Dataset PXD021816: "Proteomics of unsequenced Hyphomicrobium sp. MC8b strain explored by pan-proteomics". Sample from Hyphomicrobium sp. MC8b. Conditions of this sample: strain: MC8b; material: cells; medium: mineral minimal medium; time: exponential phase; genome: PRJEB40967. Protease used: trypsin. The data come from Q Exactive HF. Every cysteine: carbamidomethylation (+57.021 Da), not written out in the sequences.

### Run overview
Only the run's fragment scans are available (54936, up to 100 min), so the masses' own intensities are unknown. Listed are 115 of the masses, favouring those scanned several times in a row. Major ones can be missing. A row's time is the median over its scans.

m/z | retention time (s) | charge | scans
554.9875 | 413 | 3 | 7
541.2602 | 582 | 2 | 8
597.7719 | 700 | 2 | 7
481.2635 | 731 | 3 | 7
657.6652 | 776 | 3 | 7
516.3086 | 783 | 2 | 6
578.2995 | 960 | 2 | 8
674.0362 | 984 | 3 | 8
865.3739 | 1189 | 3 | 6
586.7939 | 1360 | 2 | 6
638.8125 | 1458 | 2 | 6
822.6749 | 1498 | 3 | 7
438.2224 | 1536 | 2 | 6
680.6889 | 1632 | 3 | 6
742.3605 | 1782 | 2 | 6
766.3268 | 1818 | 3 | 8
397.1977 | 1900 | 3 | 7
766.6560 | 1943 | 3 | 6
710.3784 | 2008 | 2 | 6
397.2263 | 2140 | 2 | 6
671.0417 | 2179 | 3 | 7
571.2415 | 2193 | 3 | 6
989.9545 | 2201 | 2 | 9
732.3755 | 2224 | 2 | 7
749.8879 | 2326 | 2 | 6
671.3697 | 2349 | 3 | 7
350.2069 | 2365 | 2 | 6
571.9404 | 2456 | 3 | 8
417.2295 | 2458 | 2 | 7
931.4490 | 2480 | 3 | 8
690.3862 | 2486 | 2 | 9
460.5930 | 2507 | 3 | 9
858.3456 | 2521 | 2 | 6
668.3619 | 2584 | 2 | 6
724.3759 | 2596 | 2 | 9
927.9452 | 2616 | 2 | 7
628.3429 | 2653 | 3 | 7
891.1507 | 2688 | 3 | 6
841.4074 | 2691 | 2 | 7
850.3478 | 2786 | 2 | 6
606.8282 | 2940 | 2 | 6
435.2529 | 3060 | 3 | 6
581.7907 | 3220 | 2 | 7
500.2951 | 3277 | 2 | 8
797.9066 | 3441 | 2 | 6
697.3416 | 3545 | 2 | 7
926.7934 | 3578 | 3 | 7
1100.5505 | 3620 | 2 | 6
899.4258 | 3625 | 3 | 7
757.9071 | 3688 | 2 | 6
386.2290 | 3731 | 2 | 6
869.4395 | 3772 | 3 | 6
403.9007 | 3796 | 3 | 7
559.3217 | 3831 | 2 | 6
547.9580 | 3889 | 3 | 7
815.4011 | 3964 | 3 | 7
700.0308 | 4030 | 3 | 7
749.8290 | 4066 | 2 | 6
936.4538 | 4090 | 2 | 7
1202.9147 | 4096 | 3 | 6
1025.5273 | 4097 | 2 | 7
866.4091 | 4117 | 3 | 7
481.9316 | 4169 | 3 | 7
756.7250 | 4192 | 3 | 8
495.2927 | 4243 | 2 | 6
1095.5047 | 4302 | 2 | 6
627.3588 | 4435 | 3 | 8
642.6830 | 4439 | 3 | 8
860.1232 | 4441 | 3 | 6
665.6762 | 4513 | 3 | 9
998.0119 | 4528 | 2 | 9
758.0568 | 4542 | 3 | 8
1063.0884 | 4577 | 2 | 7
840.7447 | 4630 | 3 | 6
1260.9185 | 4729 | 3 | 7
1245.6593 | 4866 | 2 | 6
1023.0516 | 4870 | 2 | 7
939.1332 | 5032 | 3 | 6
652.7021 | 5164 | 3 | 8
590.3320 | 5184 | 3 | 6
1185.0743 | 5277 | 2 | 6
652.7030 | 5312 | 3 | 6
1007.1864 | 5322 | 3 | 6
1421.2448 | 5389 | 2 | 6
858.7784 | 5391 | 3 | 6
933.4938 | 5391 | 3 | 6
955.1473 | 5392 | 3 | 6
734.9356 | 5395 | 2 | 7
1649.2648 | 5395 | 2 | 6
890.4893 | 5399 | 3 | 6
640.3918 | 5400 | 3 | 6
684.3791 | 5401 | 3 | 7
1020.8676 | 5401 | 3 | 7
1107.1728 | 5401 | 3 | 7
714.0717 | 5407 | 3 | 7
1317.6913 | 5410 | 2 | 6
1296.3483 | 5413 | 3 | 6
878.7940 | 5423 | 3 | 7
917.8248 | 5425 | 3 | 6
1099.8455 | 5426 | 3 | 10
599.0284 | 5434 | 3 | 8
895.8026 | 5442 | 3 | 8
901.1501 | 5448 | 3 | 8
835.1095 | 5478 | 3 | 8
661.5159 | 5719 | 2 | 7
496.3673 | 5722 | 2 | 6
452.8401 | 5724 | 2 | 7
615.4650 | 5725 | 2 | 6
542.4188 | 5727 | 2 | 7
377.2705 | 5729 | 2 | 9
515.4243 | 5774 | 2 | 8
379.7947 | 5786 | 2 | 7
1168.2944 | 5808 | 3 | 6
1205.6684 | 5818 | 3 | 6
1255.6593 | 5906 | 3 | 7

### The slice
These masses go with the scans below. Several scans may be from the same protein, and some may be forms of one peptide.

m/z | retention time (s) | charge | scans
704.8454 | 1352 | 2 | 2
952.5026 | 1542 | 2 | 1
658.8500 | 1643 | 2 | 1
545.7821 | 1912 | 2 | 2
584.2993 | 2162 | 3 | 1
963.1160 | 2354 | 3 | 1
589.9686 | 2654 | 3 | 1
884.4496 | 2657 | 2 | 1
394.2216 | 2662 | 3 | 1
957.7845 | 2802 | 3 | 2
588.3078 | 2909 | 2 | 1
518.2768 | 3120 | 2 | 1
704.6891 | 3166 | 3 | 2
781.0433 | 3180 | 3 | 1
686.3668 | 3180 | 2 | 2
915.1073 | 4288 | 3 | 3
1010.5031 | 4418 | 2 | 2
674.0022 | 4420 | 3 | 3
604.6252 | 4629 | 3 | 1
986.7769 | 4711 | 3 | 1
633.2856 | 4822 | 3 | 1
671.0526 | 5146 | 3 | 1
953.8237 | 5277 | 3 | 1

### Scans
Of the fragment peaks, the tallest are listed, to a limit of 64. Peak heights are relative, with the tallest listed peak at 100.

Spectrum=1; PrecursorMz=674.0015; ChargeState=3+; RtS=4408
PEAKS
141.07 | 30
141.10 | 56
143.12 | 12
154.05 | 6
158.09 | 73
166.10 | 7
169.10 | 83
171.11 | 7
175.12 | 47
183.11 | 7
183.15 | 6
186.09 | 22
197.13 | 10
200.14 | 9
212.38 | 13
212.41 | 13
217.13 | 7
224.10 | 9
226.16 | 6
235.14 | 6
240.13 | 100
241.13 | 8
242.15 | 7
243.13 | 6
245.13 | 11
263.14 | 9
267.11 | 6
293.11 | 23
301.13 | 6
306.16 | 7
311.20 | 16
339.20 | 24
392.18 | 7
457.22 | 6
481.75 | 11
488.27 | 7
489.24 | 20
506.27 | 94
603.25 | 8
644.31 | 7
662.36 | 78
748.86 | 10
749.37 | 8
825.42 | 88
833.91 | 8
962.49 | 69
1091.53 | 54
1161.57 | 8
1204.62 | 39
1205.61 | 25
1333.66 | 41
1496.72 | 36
ID: NAPAAVYELEHYGVPFSR
Probability correct: 0.99
Matched peaks: 141.10 int. AP-CO, 143.12 int. AV-CO, 158.09 a2, 169.10 int. AP, 171.11 int. AV, 175.12 y1, 186.09 b2, 197.13 int. VP, 235.14 int. VY-CO, 240.13 int. APA, 242.15 int. AAV, 243.13 int. EL, 245.13 y2-NH3, 263.14 int. VY, 267.11 int. EH, 293.11 int. YE, 301.13 int. HY, 339.20 int. PAAV, 392.18 int. VYE, 457.22 int. HYGV, 481.75 y8++, 489.24 y4-NH3, 506.27 y4, 662.36 y6, 748.86 y12++, 825.42 y7, 833.91 y14++, 962.49 y8, 1091.53 y9, 1204.62 y10, 1333.66 y11, 1496.72 y12

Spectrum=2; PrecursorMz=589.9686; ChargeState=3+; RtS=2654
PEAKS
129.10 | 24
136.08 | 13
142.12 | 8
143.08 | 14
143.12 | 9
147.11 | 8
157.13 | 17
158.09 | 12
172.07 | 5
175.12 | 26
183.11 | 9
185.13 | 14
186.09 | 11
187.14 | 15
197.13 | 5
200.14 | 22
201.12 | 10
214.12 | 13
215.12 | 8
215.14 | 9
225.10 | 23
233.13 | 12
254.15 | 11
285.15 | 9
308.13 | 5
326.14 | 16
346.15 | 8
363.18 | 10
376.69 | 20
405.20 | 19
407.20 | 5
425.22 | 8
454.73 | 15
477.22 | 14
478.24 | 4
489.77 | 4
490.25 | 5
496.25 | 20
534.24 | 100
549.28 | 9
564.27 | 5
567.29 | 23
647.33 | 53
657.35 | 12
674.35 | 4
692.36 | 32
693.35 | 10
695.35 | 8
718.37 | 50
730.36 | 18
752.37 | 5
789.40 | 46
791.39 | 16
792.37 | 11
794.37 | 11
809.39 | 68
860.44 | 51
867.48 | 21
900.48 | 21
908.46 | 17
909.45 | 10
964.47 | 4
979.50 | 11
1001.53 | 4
ID: SHTVAAQGGVAAALGNMGR
Probability correct: 0.99
Matched peaks: 143.08 int. AA, 157.13 int. AL-CO, 158.09 y1-NH3, 172.07 int. GN, 175.12 y1, 183.11 int. TV-H2O, 185.13 int. AL, 186.09 int. QG, 201.12 int. TV, 214.12 int. GGV, 215.12 y2-NH3, 225.10 b2, 285.15 int. LGN, 308.13 b3-H2O, 326.14 b3, 346.15 y3-NH3, 363.18 y3, 376.69 b8++, 405.20 b9++, 407.20 b4-H2O, 425.22 b4, 454.73 b10++, 477.22 y4, 478.24 b5-H2O, 490.25 b11++, 496.25 b5, 534.24 y5, 549.28 b6-H2O, 567.29 b6, 647.33 y6, 695.35 b7, 718.37 y7, 752.37 b8, 789.40 y8, 792.37 b9-NH3, 809.39 b9, 860.44 y9, 908.46 b10, 979.50 b11

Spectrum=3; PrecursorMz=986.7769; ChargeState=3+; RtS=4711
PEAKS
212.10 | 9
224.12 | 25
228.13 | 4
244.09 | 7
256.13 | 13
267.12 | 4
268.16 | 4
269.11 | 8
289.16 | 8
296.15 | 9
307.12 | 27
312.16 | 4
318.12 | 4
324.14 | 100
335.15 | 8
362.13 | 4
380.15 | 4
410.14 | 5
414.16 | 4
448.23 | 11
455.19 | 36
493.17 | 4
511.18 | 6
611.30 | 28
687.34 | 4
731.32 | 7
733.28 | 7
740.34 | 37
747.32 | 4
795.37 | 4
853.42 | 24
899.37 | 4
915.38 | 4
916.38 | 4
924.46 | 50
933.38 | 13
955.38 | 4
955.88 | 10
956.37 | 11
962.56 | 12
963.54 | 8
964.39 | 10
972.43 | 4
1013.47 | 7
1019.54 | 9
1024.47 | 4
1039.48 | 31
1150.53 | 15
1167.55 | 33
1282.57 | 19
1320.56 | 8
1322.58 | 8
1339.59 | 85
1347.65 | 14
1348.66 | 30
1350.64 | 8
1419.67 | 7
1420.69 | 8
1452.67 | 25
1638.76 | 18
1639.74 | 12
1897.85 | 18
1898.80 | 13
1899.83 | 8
ID: WHMYDTVKGSDWLGDQDAIEYLCR
Probability correct: 0.99
Matched peaks: 244.09 int. DQ, 269.11 int. HM, 296.15 a2, 318.12 y2-NH3, 324.14 b2, 335.15 y2, 362.13 int. YDT-H2O, 380.15 int. YDT, 410.14 int. MYD, 448.23 y3, 455.19 b3, 611.30 y4, 733.28 b5, 740.34 y5, 853.42 y6, 915.38 b7-H2O, 916.38 b7-H2O isotope, 924.46 y7, 933.38 b7, 1013.47 y17++, 1039.48 y8, 1150.53 y9-NH3, 1167.55 y9, 1282.57 y10, 1320.56 b11, 1322.58 y11-NH3, 1339.59 y11, 1452.67 y12, 1638.76 y13, 1897.85 y16

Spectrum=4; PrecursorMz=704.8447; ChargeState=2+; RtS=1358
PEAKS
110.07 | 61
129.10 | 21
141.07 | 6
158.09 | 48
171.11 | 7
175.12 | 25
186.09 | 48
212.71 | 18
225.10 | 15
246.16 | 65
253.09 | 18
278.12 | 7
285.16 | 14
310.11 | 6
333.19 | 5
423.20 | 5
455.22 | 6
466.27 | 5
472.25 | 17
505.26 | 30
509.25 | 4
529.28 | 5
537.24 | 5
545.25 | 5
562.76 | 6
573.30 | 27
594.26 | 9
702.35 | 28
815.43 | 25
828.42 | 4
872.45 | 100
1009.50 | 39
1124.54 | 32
ID: NAVDHGIE[+14.0157]SPEAR
Probability correct: 0.35
Runners-up: NAVDHGIESPE[+14.0157]AR 0.25
Positional isomers that this scan does not fully resolve.
Matched peaks (first sequence): 110.07 Imm-H, 158.09 a2, 171.11 int. AV, 175.12 y1, 186.09 b2, 225.10 int. DH-CO, 246.16 y2, 253.09 int. DH, 285.16 b3, 310.11 int. DHG, 423.20 int. AVDH, 455.22 y4-NH3, 472.25 y4, 505.26 y9++, 509.25 a5, 537.24 b5, 562.76 y10++, 594.26 b6, 702.35 y6, 815.43 y7, 872.45 y8, 1009.50 y9, 1124.54 y10

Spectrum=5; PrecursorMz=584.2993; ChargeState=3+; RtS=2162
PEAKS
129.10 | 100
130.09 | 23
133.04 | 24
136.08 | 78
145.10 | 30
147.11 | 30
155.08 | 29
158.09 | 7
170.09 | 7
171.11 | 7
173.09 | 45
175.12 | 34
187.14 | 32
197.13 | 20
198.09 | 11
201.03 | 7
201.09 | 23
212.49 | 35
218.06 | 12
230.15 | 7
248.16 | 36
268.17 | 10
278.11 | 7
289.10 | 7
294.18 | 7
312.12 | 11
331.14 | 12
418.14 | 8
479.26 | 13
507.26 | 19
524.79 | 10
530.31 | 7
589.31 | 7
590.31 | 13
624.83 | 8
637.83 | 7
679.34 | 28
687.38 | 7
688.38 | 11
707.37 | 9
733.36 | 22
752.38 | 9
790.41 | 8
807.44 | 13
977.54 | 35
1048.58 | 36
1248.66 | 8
ID: ATLGCAEAGLKTACVTK
Probability correct: 0.99
Matched peaks: 129.10 y1-H2O, 130.09 y1-NH3, 133.04 Imm-C(cam), 145.10 a2, 147.11 y1, 155.08 b2-H2O, 171.11 int. LG, 173.09 b2, 201.09 int. AE, 218.06 int. GC, 230.15 y2-H2O, 248.16 y2, 268.17 b3-H2O, 289.10 int. GCA, 331.14 int. LGC, 418.14 int. GCAE, 507.26 y4, 524.79 y10++, 589.31 y11++, 624.83 y12++, 679.34 y6, 733.36 y14++, 790.41 y7-NH3, 807.44 y7, 977.54 y9, 1048.58 y10, 1248.66 y12

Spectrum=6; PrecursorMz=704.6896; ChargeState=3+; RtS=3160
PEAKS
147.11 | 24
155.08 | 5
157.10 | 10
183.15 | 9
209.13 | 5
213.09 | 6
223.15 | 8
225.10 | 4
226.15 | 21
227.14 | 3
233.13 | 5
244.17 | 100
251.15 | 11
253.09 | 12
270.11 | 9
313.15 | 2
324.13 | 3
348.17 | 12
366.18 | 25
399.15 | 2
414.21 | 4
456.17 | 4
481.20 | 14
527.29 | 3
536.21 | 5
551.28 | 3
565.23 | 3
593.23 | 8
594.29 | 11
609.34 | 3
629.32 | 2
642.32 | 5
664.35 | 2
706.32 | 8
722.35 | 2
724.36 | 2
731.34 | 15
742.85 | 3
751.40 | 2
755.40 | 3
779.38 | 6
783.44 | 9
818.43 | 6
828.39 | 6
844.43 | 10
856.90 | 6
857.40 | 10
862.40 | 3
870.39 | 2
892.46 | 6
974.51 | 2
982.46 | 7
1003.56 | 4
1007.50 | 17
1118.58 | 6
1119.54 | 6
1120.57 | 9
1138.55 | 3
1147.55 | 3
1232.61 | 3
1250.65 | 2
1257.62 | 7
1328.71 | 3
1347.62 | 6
ID: none found

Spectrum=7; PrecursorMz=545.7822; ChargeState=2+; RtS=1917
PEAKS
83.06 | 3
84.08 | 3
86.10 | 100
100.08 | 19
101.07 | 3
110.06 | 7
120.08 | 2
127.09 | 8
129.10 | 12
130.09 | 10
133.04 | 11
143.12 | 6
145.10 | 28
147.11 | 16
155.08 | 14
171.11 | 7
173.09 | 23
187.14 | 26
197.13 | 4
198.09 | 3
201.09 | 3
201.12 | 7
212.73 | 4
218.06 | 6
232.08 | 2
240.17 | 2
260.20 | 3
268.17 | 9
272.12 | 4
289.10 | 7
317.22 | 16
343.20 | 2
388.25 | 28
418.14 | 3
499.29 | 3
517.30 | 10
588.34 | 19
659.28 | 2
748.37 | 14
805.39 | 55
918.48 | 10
Compared with scan 5, this peptide measures about 660.33 Da lighter. The peaks in common include scan 5's b2 and y1. Shifted by that mass: scan 5's y9 to 317.22 (y3 here), y10 to 388.25 (y4 here), y12 to 588.34 (y6 here).
ID: ATLGCAEAGLK
Probability correct: 0.99
Matched peaks: 84.08 Imm-K-NH3, 86.10 Imm-L/I, 129.10 y1-H2O, 130.09 y1-NH3, 133.04 Imm-C(cam), 143.12 int. LG-CO, 145.10 a2, 147.11 y1, 155.08 b2-H2O, 171.11 int. LG, 173.09 b2, 201.09 int. AE, 218.06 int. GC, 232.08 int. CA, 260.20 y2, 268.17 b3-H2O, 272.12 int. AEA, 289.10 int. GCA, 317.22 y3, 343.20 b4, 388.25 y4, 418.14 int. GCAE, 517.30 y5, 588.34 y6, 748.37 y7, 805.39 y8, 918.48 y9

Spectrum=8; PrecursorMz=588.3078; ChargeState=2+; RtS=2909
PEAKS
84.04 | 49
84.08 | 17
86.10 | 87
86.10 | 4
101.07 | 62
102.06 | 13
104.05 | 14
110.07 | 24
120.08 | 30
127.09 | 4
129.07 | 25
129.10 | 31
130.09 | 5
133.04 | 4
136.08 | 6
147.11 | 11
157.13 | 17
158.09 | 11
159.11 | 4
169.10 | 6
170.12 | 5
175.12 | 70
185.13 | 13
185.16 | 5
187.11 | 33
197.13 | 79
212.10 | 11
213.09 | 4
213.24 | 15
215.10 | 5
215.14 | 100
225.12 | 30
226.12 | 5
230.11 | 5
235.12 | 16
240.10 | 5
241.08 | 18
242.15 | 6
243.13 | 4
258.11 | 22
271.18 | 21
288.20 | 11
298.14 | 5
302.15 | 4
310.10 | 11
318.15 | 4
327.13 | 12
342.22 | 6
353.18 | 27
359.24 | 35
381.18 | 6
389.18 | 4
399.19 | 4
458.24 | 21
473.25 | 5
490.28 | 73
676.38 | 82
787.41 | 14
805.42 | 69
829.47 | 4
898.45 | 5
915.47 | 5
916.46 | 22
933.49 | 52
ID: EIQESVMAIR
Probability correct: 0.99
Matched peaks: 84.04 Imm-E-H2O, 86.10 Imm-L/I, 101.07 Imm-Q, 102.06 a1, 104.05 Imm-M, 157.13 int. AI-CO, 158.09 y1-NH3, 159.11 int. SV-CO, 169.10 int. SV-H2O, 175.12 y1, 185.13 int. AI, 187.11 int. SV, 215.14 a2, 225.12 b2-H2O, 230.11 int. QE-CO, 240.10 int. QE-H2O, 242.15 int. IQ, 243.13 b2, 258.11 int. QE, 271.18 y2-NH3, 288.20 y2, 302.15 int. VMA, 318.15 int. SVM, 342.22 y3-NH3, 353.18 b3-H2O, 359.24 y3, 389.18 int. SVMA, 458.24 y8-H2O++, 473.25 y4-NH3, 490.28 y4, 676.38 y6, 787.41 y7-H2O, 805.42 y7, 915.47 y8-H2O, 916.46 y8-NH3, 933.49 y8

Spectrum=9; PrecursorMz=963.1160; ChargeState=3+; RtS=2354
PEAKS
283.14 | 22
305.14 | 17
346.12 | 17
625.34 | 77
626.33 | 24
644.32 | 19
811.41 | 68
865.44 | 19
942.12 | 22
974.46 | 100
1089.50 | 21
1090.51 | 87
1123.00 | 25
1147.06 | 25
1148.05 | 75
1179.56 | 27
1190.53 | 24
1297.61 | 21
ID: TEDGKIYQRPFGGM[+15.9949]TTDYGEGPPAQR
Probability correct: 0.90
Matched peaks: 346.12 b3, 625.34 y6, 644.32 b6, 811.41 y8, 974.46 y9, 1089.50 y10, 1123.00 b20-H2O++, 1190.53 y11

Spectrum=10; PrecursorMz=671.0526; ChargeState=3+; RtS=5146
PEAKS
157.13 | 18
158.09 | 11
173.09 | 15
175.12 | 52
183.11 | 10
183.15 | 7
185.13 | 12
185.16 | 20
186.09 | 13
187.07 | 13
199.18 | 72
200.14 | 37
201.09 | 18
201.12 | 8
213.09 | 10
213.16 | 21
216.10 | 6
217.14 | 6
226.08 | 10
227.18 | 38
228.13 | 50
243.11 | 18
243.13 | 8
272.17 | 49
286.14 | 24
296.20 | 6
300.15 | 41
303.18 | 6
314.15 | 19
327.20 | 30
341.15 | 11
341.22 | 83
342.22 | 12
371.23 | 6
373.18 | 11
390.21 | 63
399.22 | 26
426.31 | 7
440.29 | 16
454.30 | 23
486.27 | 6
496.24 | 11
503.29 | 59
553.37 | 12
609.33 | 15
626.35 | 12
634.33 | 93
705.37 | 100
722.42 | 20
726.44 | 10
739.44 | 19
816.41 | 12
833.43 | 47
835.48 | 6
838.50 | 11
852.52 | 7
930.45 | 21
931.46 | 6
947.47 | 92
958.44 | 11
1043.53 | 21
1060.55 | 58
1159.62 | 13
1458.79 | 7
ID: LINLVGELVINQAMLSQR
Probability correct: 0.99
Matched peaks: 158.09 y1-NH3, 175.12 y1, 183.11 int. LS-H2O, 185.16 int. LV-CO, 187.07 int. GE, 199.18 a2, 200.14 int. IN-CO, 201.12 int. LS, 213.16 int. LV, 216.10 int. SQ, 227.18 b2, 228.13 int. IN, 243.11 int. NQ, 243.13 int. EL, 300.15 int. GEL, 303.18 y2, 327.20 int. NLV, 341.22 b3, 373.18 y3-NH3, 390.21 y3, 399.22 int. LVGE, 426.31 a4, 440.29 int. INLV, 454.30 b4, 486.27 y4-NH3, 503.29 y4, 553.37 b5, 634.33 y5, 705.37 y6, 739.44 b7, 816.41 y7-NH3, 833.43 y7, 852.52 b8, 930.45 y8-NH3, 947.47 y8, 1043.53 y9-NH3, 1060.55 y9, 1159.62 y10

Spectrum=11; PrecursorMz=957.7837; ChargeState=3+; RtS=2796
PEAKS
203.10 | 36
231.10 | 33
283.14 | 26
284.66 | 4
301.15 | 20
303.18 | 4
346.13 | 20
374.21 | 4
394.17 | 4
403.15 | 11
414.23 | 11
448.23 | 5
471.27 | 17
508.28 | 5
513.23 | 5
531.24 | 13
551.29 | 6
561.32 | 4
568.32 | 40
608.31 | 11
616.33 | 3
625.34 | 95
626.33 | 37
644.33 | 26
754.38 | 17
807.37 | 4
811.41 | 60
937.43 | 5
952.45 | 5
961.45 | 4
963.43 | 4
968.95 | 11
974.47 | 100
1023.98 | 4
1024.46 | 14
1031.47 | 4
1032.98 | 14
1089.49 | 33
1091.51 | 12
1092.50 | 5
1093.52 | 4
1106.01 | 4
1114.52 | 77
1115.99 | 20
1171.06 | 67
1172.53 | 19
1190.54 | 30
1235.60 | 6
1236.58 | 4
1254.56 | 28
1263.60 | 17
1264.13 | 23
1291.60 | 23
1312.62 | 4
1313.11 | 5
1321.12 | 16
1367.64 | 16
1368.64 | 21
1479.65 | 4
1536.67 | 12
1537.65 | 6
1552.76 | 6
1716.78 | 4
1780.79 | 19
Compared with scan 9, the neutral mass is about 16.00 Da lighter. Shared peaks include scan 9's b3, b6, y6, y8, y9, y10 and y11.
ID: TEDGKIYQRPFGGMTTDYGEGPPAQR
Probability correct: 0.99
Matched peaks: 203.10 a2, 231.10 b2, 284.66 y5++, 301.15 int. DGK, 303.18 y2, 346.13 b3, 374.21 y3, 403.15 b4, 448.23 int. YQR, 471.27 y4, 513.23 b5-H2O, 531.24 b5, 551.29 y5-NH3, 568.32 y5, 608.31 y6-NH3, 616.33 a6, 625.34 y6, 644.33 b6, 754.38 y7, 811.41 y8, 968.95 y18++, 974.47 y9, 1023.98 y19-H2O++, 1024.46 y19-NH3++, 1032.98 y19++, 1089.49 y10, 1106.01 y20-NH3++, 1114.52 y20++, 1171.06 y21++, 1172.53 y11-H2O, 1190.54 y11, 1263.60 y23++, 1291.60 y12, 1312.62 y24-NH3++, 1321.12 y24++, 1479.65 y14, 1536.67 y15, 1780.79 y17

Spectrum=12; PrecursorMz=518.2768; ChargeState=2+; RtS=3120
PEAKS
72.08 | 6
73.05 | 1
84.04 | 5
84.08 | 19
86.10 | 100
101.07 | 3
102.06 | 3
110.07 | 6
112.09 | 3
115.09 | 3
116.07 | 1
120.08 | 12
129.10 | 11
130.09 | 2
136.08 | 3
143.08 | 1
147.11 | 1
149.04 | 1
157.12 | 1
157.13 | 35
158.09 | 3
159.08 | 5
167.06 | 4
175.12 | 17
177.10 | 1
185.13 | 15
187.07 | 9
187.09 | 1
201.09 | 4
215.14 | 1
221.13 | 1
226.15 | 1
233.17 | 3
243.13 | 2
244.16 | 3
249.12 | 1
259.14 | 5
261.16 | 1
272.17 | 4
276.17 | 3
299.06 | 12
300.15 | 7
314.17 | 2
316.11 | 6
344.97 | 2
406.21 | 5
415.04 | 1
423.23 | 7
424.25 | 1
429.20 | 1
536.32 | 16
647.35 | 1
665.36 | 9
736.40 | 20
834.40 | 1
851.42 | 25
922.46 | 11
ID: IADAIETFR
Probability correct: 0.85
Runners-up: IADAEITFR 0.10
The order of two neighbouring residues is in doubt.
Matched peaks (first sequence): 84.04 Imm-E-H2O, 86.10 Imm-L/I, 102.06 Imm-E, 112.09 Imm-R-NH3, 120.08 Imm-F, 157.13 a2, 158.09 y1-NH3, 159.08 int. AD-CO, 175.12 y1, 185.13 b2, 187.07 int. AD, 215.14 int. IE-CO, 221.13 int. TF-CO, 243.13 int. IE, 249.12 int. TF, 300.15 b3, 314.17 int. AIE, 406.21 y3-NH3, 423.23 y3, 429.20 int. DAIE, 647.35 y5-H2O, 665.36 y5, 736.40 y6, 834.40 y7-NH3, 851.42 y7, 922.46 y8

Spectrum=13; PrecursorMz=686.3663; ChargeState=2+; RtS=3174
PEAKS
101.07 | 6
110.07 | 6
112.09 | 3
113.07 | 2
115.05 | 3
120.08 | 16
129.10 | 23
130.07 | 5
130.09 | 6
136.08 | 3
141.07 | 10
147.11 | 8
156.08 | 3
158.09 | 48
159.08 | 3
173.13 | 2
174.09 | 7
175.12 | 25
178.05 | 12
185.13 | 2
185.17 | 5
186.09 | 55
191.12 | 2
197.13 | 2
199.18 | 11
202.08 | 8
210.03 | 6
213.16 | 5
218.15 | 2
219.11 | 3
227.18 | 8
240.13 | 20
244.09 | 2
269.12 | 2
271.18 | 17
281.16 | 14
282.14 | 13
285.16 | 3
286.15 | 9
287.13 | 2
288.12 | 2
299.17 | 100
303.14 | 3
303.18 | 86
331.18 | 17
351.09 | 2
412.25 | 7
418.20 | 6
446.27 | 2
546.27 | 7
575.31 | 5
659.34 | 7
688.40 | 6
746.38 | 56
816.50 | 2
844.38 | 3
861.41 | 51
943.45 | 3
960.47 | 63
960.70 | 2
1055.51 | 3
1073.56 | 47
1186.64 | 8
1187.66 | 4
ID: NALLVDSIQDQR
Probability correct: 0.99
Matched peaks: 101.07 Imm-Q, 112.09 Imm-R-NH3, 158.09 a2, 175.12 y1, 185.13 int. AL, 185.17 int. LV-CO, 186.09 b2, 199.18 int. LL-CO, 213.16 int. LV, 227.18 int. LL, 244.09 int. QD, 271.18 a3, 281.16 b3-H2O, 282.14 b3-NH3, 286.15 y2-NH3, 299.17 b3, 303.18 y2, 412.25 b4, 418.20 y3, 546.27 y4, 659.34 y5, 746.38 y6, 844.38 y7-NH3, 861.41 y7, 943.45 y8-NH3, 960.47 y8, 1073.56 y9, 1186.64 y10

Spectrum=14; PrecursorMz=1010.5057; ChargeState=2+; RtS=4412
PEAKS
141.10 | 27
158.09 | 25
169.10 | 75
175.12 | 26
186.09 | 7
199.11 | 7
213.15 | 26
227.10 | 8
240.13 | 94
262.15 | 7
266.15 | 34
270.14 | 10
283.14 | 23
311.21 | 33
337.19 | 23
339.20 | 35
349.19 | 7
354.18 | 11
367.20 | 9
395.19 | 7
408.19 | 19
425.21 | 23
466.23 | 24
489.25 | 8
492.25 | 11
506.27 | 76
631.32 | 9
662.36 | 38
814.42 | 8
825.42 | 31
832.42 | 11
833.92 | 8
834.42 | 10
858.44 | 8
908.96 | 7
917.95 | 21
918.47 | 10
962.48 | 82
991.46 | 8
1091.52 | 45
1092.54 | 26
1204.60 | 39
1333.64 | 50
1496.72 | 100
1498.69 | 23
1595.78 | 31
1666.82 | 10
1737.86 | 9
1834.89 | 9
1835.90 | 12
The same neutral mass as scan 1, in a different charge state and at about the same time. Recurring here: that scan's y6, y7, y8, y9, y10, y11, y12 and y14++.
ID: NAPAAVYELEHYGVPFSR
Probability correct: 0.90
Matched peaks: 141.10 int. AP-CO, 158.09 a2, 169.10 int. AP, 175.12 y1, 186.09 b2, 240.13 int. APA, 262.15 y2, 283.14 b3, 339.20 int. PAAV, 354.18 b4, 408.19 b5-NH3, 425.21 b5, 489.25 y4-NH3, 506.27 y4, 662.36 y6, 825.42 y7, 833.92 y14++, 834.42 y14++ isotope, 908.96 y16-H2O++, 917.95 y16++, 962.48 y8, 1091.52 y9, 1204.60 y10, 1333.64 y11, 1496.72 y12, 1595.78 y13, 1666.82 y14, 1737.86 y15, 1834.89 y16, 1835.90 y16 isotope

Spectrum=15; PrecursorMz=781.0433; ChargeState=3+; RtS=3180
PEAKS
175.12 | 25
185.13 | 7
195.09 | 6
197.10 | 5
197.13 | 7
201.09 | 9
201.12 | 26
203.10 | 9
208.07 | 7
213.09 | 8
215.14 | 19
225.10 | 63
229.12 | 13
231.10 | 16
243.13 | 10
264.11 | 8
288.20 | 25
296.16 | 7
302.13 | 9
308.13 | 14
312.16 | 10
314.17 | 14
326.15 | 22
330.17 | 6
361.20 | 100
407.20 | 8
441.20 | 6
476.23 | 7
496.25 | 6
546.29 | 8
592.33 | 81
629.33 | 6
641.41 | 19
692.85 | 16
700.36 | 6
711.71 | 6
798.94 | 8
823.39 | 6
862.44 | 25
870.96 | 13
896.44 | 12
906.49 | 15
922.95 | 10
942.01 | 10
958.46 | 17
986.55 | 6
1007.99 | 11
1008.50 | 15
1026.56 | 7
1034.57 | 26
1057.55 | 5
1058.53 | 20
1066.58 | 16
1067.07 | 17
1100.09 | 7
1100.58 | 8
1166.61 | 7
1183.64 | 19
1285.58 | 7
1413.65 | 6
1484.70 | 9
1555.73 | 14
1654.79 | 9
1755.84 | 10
ID: SHTVAAQGGVAAALGNMGRDDWR as its M+1 isotope
Probability correct: 0.90
Matched peaks: 175.12 y1, 197.10 a2, 225.10 b2, 308.13 b3-H2O, 326.15 b3, 361.20 y2, 407.20 b4-H2O, 476.23 y3, 496.25 b5, 823.39 y16++, 922.95 y18++, 958.46 y19++, 1007.99 y20++, 1008.50 y20++ isotope, 1058.53 y21++, 1755.84 y17-H2O

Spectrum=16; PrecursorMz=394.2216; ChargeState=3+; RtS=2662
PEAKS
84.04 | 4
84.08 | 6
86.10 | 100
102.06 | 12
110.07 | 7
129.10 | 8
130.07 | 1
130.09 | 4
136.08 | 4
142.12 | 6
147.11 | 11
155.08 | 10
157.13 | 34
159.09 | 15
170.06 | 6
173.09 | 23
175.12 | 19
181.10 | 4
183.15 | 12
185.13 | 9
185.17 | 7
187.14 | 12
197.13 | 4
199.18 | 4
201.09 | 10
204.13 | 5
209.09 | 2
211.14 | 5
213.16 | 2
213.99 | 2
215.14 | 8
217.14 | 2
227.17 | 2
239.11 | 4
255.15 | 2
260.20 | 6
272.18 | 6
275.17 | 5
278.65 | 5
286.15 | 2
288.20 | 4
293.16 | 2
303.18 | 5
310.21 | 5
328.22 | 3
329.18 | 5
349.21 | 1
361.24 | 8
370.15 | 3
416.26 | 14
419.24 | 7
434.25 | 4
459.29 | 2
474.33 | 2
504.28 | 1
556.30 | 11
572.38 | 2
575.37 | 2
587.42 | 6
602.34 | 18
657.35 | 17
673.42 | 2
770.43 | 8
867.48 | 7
ID: LAEPLTHMIR
Probability correct: 0.99
Matched peaks: 84.04 Imm-E-H2O, 86.10 Imm-L/I, 102.06 Imm-E, 110.07 Imm-H, 157.13 a2, 173.09 int. AE-CO, 175.12 y1, 183.15 int. PL-CO, 185.13 b2, 187.14 int. LT-CO, 197.13 int. LT-H2O, 201.09 int. AE, 211.14 int. PL, 215.14 int. LT, 239.11 int. TH, 278.65 y4++, 288.20 y2, 329.18 y5++, 370.15 int. THM, 419.24 y3, 434.25 y7++, 556.30 y4, 657.35 y5, 770.43 y6, 867.48 y7

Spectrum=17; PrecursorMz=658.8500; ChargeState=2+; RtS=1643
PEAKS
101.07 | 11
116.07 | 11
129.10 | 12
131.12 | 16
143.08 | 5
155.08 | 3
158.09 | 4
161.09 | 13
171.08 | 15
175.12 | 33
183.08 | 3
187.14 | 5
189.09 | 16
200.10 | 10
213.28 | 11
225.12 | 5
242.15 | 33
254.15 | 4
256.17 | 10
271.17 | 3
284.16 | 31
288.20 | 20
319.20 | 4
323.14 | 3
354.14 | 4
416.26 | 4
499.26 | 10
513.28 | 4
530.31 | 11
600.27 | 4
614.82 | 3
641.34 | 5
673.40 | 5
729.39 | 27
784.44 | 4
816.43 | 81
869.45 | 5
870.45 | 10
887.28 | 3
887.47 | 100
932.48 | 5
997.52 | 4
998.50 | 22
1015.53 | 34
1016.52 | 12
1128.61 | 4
ID: STLQASAQNQLR
Probability correct: 0.99
Matched peaks: 101.07 Imm-Q, 158.09 y1-NH3, 161.09 a2, 171.08 b2-H2O, 175.12 y1, 189.09 b2, 200.10 int. QA, 242.15 int. LQ, 271.17 y2-NH3, 284.16 b3-H2O, 288.20 y2, 416.26 y3, 499.26 y9-H2O++, 513.28 y4-NH3, 530.31 y4, 641.34 y5-NH3, 729.39 y6, 816.43 y7, 869.45 y8-H2O, 870.45 y8-NH3, 887.47 y8, 997.52 y9-H2O, 998.50 y9-NH3, 1015.53 y9, 1128.61 y10

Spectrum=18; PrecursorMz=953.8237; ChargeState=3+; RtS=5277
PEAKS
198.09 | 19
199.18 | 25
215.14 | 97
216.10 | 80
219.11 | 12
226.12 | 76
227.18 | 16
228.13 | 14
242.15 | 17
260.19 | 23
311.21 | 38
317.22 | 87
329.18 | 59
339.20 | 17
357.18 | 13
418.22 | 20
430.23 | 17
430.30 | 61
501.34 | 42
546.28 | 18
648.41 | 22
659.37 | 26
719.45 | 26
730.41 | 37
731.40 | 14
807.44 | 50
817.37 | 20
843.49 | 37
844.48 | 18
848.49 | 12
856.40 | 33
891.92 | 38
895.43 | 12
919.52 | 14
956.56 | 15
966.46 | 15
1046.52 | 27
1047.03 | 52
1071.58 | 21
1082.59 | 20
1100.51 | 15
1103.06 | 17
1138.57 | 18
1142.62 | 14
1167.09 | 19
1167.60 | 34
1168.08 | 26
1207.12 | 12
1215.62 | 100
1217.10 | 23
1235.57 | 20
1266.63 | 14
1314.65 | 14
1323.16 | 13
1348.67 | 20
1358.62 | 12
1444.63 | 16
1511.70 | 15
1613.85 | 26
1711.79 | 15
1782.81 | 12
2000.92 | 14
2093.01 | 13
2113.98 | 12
ID: IIADSDDLEQLATSDEAN[+0.9840]ILALQGWR as its M+1 isotope
Probability correct: 0.80
Runners-up: IIADSDDLEQLATSDEANILALQGWR as its M+2 isotope 0.10
Either deamidation, or the instrument picked a heavier isotope.
Matched peaks (first sequence): 199.18 a2, 227.18 b2, 418.22 y3, 546.28 y4, 659.37 y5, 730.41 y6, 843.49 y7, 956.56 y8, 1071.58 y9, 1100.51 b10, 1142.62 y10, 1266.63 b12-H2O

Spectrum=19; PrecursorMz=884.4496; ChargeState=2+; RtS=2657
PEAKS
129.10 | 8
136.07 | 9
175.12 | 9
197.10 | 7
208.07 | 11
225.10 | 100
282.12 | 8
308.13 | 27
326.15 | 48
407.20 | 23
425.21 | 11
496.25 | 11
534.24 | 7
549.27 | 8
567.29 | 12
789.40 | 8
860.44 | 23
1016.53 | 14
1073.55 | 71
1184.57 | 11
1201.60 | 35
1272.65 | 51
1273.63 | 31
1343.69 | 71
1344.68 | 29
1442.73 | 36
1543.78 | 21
Same neutral mass as scan 2, at another charge and at about the same time. Recurring here: scan 2's b3, b4, b5, b6, y1, y5, y8 and y9.
ID: SHTVAAQGGVAAALGNMGR
Probability correct: 0.99
Matched peaks: 175.12 y1, 197.10 a2, 225.10 b2, 308.13 b3-H2O, 326.15 b3, 407.20 b4-H2O, 425.21 b4, 496.25 b5, 534.24 y5, 549.27 b6-H2O, 567.29 b6, 789.40 y8, 860.44 y9, 1016.53 y11, 1073.55 y12, 1184.57 y13-NH3, 1201.60 y13, 1272.65 y14, 1343.69 y15, 1442.73 y16, 1543.78 y17

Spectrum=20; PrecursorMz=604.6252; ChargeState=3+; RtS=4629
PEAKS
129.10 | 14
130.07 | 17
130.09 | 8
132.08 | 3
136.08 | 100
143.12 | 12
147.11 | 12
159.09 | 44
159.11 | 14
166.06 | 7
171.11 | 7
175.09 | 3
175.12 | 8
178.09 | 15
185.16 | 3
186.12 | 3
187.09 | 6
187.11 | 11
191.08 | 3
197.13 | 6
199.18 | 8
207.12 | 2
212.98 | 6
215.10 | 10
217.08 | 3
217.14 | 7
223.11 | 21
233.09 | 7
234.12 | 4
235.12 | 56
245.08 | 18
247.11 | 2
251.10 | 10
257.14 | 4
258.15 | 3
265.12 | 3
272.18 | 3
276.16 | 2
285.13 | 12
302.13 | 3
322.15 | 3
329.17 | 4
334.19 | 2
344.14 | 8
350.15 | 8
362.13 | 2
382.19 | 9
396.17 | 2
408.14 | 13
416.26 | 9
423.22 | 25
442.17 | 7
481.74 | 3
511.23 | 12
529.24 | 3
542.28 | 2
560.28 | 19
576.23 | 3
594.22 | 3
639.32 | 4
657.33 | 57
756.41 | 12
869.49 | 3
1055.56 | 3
ID: YSVDEYWLVPHFEK
Probability correct: 0.99
Matched peaks: 129.10 y1-H2O, 130.09 y1-NH3, 136.08 Imm-Y, 147.11 y1, 159.09 Imm-W, 159.11 int. SV-CO, 187.11 int. SV, 197.13 int. VP, 207.12 int. PH-CO, 215.10 int. VD, 217.08 int. DE-CO, 223.11 a2, 233.09 b2-H2O, 235.12 int. PH, 245.08 int. DE, 251.10 b2, 257.14 int. HF-CO, 258.15 y2-H2O, 276.16 y2, 285.13 int. HF, 302.13 int. SVD, 322.15 int. YW-CO, 329.17 y5++, 334.19 int. VPH, 344.14 int. VDE, 350.15 int. YW, 382.19 int. PHF, 408.14 int. DEY, 423.22 y3, 511.23 int. PHFE, 542.28 y4-H2O, 560.28 y4, 576.23 b5-H2O, 594.22 int. DEYW, 639.32 y5-H2O, 657.33 y5, 756.41 y6, 869.49 y7, 1055.56 y8

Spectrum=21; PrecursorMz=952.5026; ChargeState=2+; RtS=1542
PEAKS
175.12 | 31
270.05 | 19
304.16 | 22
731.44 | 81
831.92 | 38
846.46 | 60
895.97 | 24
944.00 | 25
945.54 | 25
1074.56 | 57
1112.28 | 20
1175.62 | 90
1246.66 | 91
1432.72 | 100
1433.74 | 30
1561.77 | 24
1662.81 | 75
ID: no peptide assigned

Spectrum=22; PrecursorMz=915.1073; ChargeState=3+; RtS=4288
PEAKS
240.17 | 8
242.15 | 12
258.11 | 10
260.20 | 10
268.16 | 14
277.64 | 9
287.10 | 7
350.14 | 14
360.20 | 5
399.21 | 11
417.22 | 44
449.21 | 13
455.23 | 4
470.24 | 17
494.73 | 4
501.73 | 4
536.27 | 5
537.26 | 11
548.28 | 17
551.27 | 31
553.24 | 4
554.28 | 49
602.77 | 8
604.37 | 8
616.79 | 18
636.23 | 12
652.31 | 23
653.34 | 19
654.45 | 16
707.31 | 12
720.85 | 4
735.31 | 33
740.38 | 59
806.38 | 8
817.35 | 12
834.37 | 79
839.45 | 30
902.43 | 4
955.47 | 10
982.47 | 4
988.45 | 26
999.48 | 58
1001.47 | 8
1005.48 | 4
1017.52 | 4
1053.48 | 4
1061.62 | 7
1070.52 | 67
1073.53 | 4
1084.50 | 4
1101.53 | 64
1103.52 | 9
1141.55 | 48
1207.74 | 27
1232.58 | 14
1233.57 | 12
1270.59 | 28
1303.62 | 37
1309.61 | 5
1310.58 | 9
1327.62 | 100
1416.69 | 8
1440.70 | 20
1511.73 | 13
ID: DGNPDHVVPGLMAIGEAACVSVHGANR
Probability correct: 0.99
Matched peaks: 242.15 int. AIG, 258.11 int. GEA, 268.16 int. PGL, 277.64 y5++, 287.10 b3, 350.14 int. PDH, 360.20 y3, 399.21 y4-H2O, 417.22 y4, 449.21 int. PDHV, 470.24 int. PGLMA, 494.73 b10++, 548.28 int. PDHVV, 551.27 b11++, 554.28 y5, 616.79 b12++, 636.23 b6, 652.31 b13++, 653.34 y6, 707.31 a7, 720.85 y14++, 735.31 b7, 740.38 y7, 806.38 a8, 817.35 b8-NH3, 834.37 b8, 839.45 y8, 955.47 y19++, 988.45 b10, 999.48 y9, 1070.52 y10, 1073.53 a11, 1084.50 b11-NH3, 1101.53 b11, 1141.55 y11, 1232.58 b12, 1270.59 y12, 1303.62 b13, 1309.61 y13-H2O, 1310.58 y13-NH3, 1327.62 y13, 1416.69 b14, 1440.70 y14, 1511.73 y15

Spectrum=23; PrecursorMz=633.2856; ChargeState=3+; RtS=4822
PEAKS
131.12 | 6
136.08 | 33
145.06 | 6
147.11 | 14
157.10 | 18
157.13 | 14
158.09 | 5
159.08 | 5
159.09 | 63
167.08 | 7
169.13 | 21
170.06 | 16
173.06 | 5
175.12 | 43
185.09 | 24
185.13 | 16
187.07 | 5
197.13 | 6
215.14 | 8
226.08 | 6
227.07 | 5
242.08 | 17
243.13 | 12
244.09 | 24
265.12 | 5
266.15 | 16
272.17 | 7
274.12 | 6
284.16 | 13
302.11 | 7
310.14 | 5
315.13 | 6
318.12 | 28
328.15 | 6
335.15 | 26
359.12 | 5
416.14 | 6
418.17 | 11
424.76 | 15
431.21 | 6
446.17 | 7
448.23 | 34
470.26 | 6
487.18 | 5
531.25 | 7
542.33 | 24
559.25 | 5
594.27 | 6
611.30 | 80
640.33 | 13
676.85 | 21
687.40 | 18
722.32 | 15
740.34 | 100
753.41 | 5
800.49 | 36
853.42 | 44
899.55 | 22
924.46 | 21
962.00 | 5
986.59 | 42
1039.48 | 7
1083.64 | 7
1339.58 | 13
Compared with scan 3, the neutral mass is about 1060.47 Da lighter. The peaks in common include that scan's y2, y3, y4, y5, y6, y7, y8 and y11.
ID: GSDWLGDQDAIEYLCR
Probability correct: 0.99
Matched peaks: 136.08 Imm-Y, 145.06 b2, 157.13 int. AI-CO, 158.09 y1-NH3, 159.08 int. DA-CO, 159.09 Imm-W, 173.06 int. GD, 175.12 y1, 185.13 int. AI, 187.07 int. DA, 215.14 int. IE-CO, 242.08 b3-H2O, 243.13 int. IE, 244.09 int. DQ, 274.12 int. LC, 302.11 int. DW, 315.13 int. QDA, 318.12 y2-NH3, 335.15 y2, 359.12 int. DQD, 416.14 int. GDQD, 418.17 a4, 431.21 y3-NH3, 446.17 b4, 448.23 y3, 531.25 a5, 559.25 b5, 594.27 y4-NH3, 611.30 y4, 722.32 y5-H2O, 740.34 y5, 853.42 y6, 924.46 y7, 1039.48 y8, 1339.58 y11

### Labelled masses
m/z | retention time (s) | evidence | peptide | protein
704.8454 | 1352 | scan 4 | NAVDHGIE[+14.0157]SPEAR (only a guess) | Chemotaxis protein CheA (N0B8L4), if the peptide is right
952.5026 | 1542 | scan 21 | unlabelled | -
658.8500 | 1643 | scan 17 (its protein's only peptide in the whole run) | STLQASAQNQLR | UPF0335 protein SAMN04488557_0605 (A0A1I7MWS7) (rests on one peptide)
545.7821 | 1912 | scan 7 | ATLGCAEAGLK | Succinate dehydrogenase flavoprotein subunit (A0A1I7NSN5)
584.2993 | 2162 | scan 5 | ATLGCAEAGLKTACVTK | Succinate dehydrogenase flavoprotein subunit (A0A1I7NSN5)
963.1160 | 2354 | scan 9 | TEDGKIYQRPFGGM[+15.9949]TTDYGEGPPAQR | Succinate dehydrogenase flavoprotein subunit (A0A1I7NSN5)
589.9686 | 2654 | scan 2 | SHTVAAQGGVAAALGNMGR | Succinate dehydrogenase flavoprotein subunit (A0A1I7NSN5)
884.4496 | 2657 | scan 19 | SHTVAAQGGVAAALGNMGR | Succinate dehydrogenase flavoprotein subunit (A0A1I7NSN5)
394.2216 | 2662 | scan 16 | LAEPLTHMIR | Chemotaxis protein CheA (N0B8L4)
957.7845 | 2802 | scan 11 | TEDGKIYQRPFGGMTTDYGEGPPAQR | Succinate dehydrogenase flavoprotein subunit (A0A1I7NSN5)
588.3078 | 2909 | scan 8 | EIQESVMAIR | Chemotaxis protein CheA (N0B8L4)
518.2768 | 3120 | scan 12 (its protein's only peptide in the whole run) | IADAIETFR | Transketolase (N0B9Y6) (rests on one peptide)
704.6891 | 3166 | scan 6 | unlabelled | -
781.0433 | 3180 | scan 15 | SHTVAAQGGVAAALGNMGRDDWR as its M+1 isotope | Succinate dehydrogenase flavoprotein subunit (A0A1I7NSN5)
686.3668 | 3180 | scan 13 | NALLVDSIQDQR | Chemotaxis protein CheA (N0B8L4)
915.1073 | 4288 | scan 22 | DGNPDHVVPGLMAIGEAACVSVHGANR | a variant or close relative of Succinate dehydrogenase flavoprotein subunit (A0A1I7NSN5)
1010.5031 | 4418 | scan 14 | NAPAAVYELEHYGVPFSR | Succinate dehydrogenase flavoprotein subunit (A0A1I7NSN5)
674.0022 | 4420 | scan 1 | NAPAAVYELEHYGVPFSR | Succinate dehydrogenase flavoprotein subunit (A0A1I7NSN5)
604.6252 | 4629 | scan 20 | YSVDEYWLVPHFEK | -
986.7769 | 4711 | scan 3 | WHMYDTVKGSDWLGDQDAIEYLCR | Succinate dehydrogenase flavoprotein subunit (A0A1I7NSN5)
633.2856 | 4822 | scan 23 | GSDWLGDQDAIEYLCR | Succinate dehydrogenase flavoprotein subunit (A0A1I7NSN5)
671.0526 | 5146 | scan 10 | LINLVGELVINQAMLSQR | Chemotaxis protein CheA (N0B8L4)
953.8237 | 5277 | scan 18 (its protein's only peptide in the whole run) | IIADSDDLEQLATSDEAN[+0.9840]ILALQGWR as its M+1 isotope (uncertain) | rnd (rests on one peptide)

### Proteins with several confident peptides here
- Scans 1, 2, 3, 5, 7, 9, 11, 14, 15, 19, 22 and 23: 9 peptides of Succinate dehydrogenase flavoprotein subunit (SAMN04488557_3287, A0A1I7NSN5, Hyphomicrobium facile) or of its close relatives.
- Scans 8, 10, 13 and 16: 4 peptides of Chemotaxis protein CheA (HYPDE_38518, N0B8L4, Hyphomicrobium denitrificans). These scans cover residues 320-337, 362-371, 416-425 and 640-651 of its 707 residues. Scan 4 may belong here too.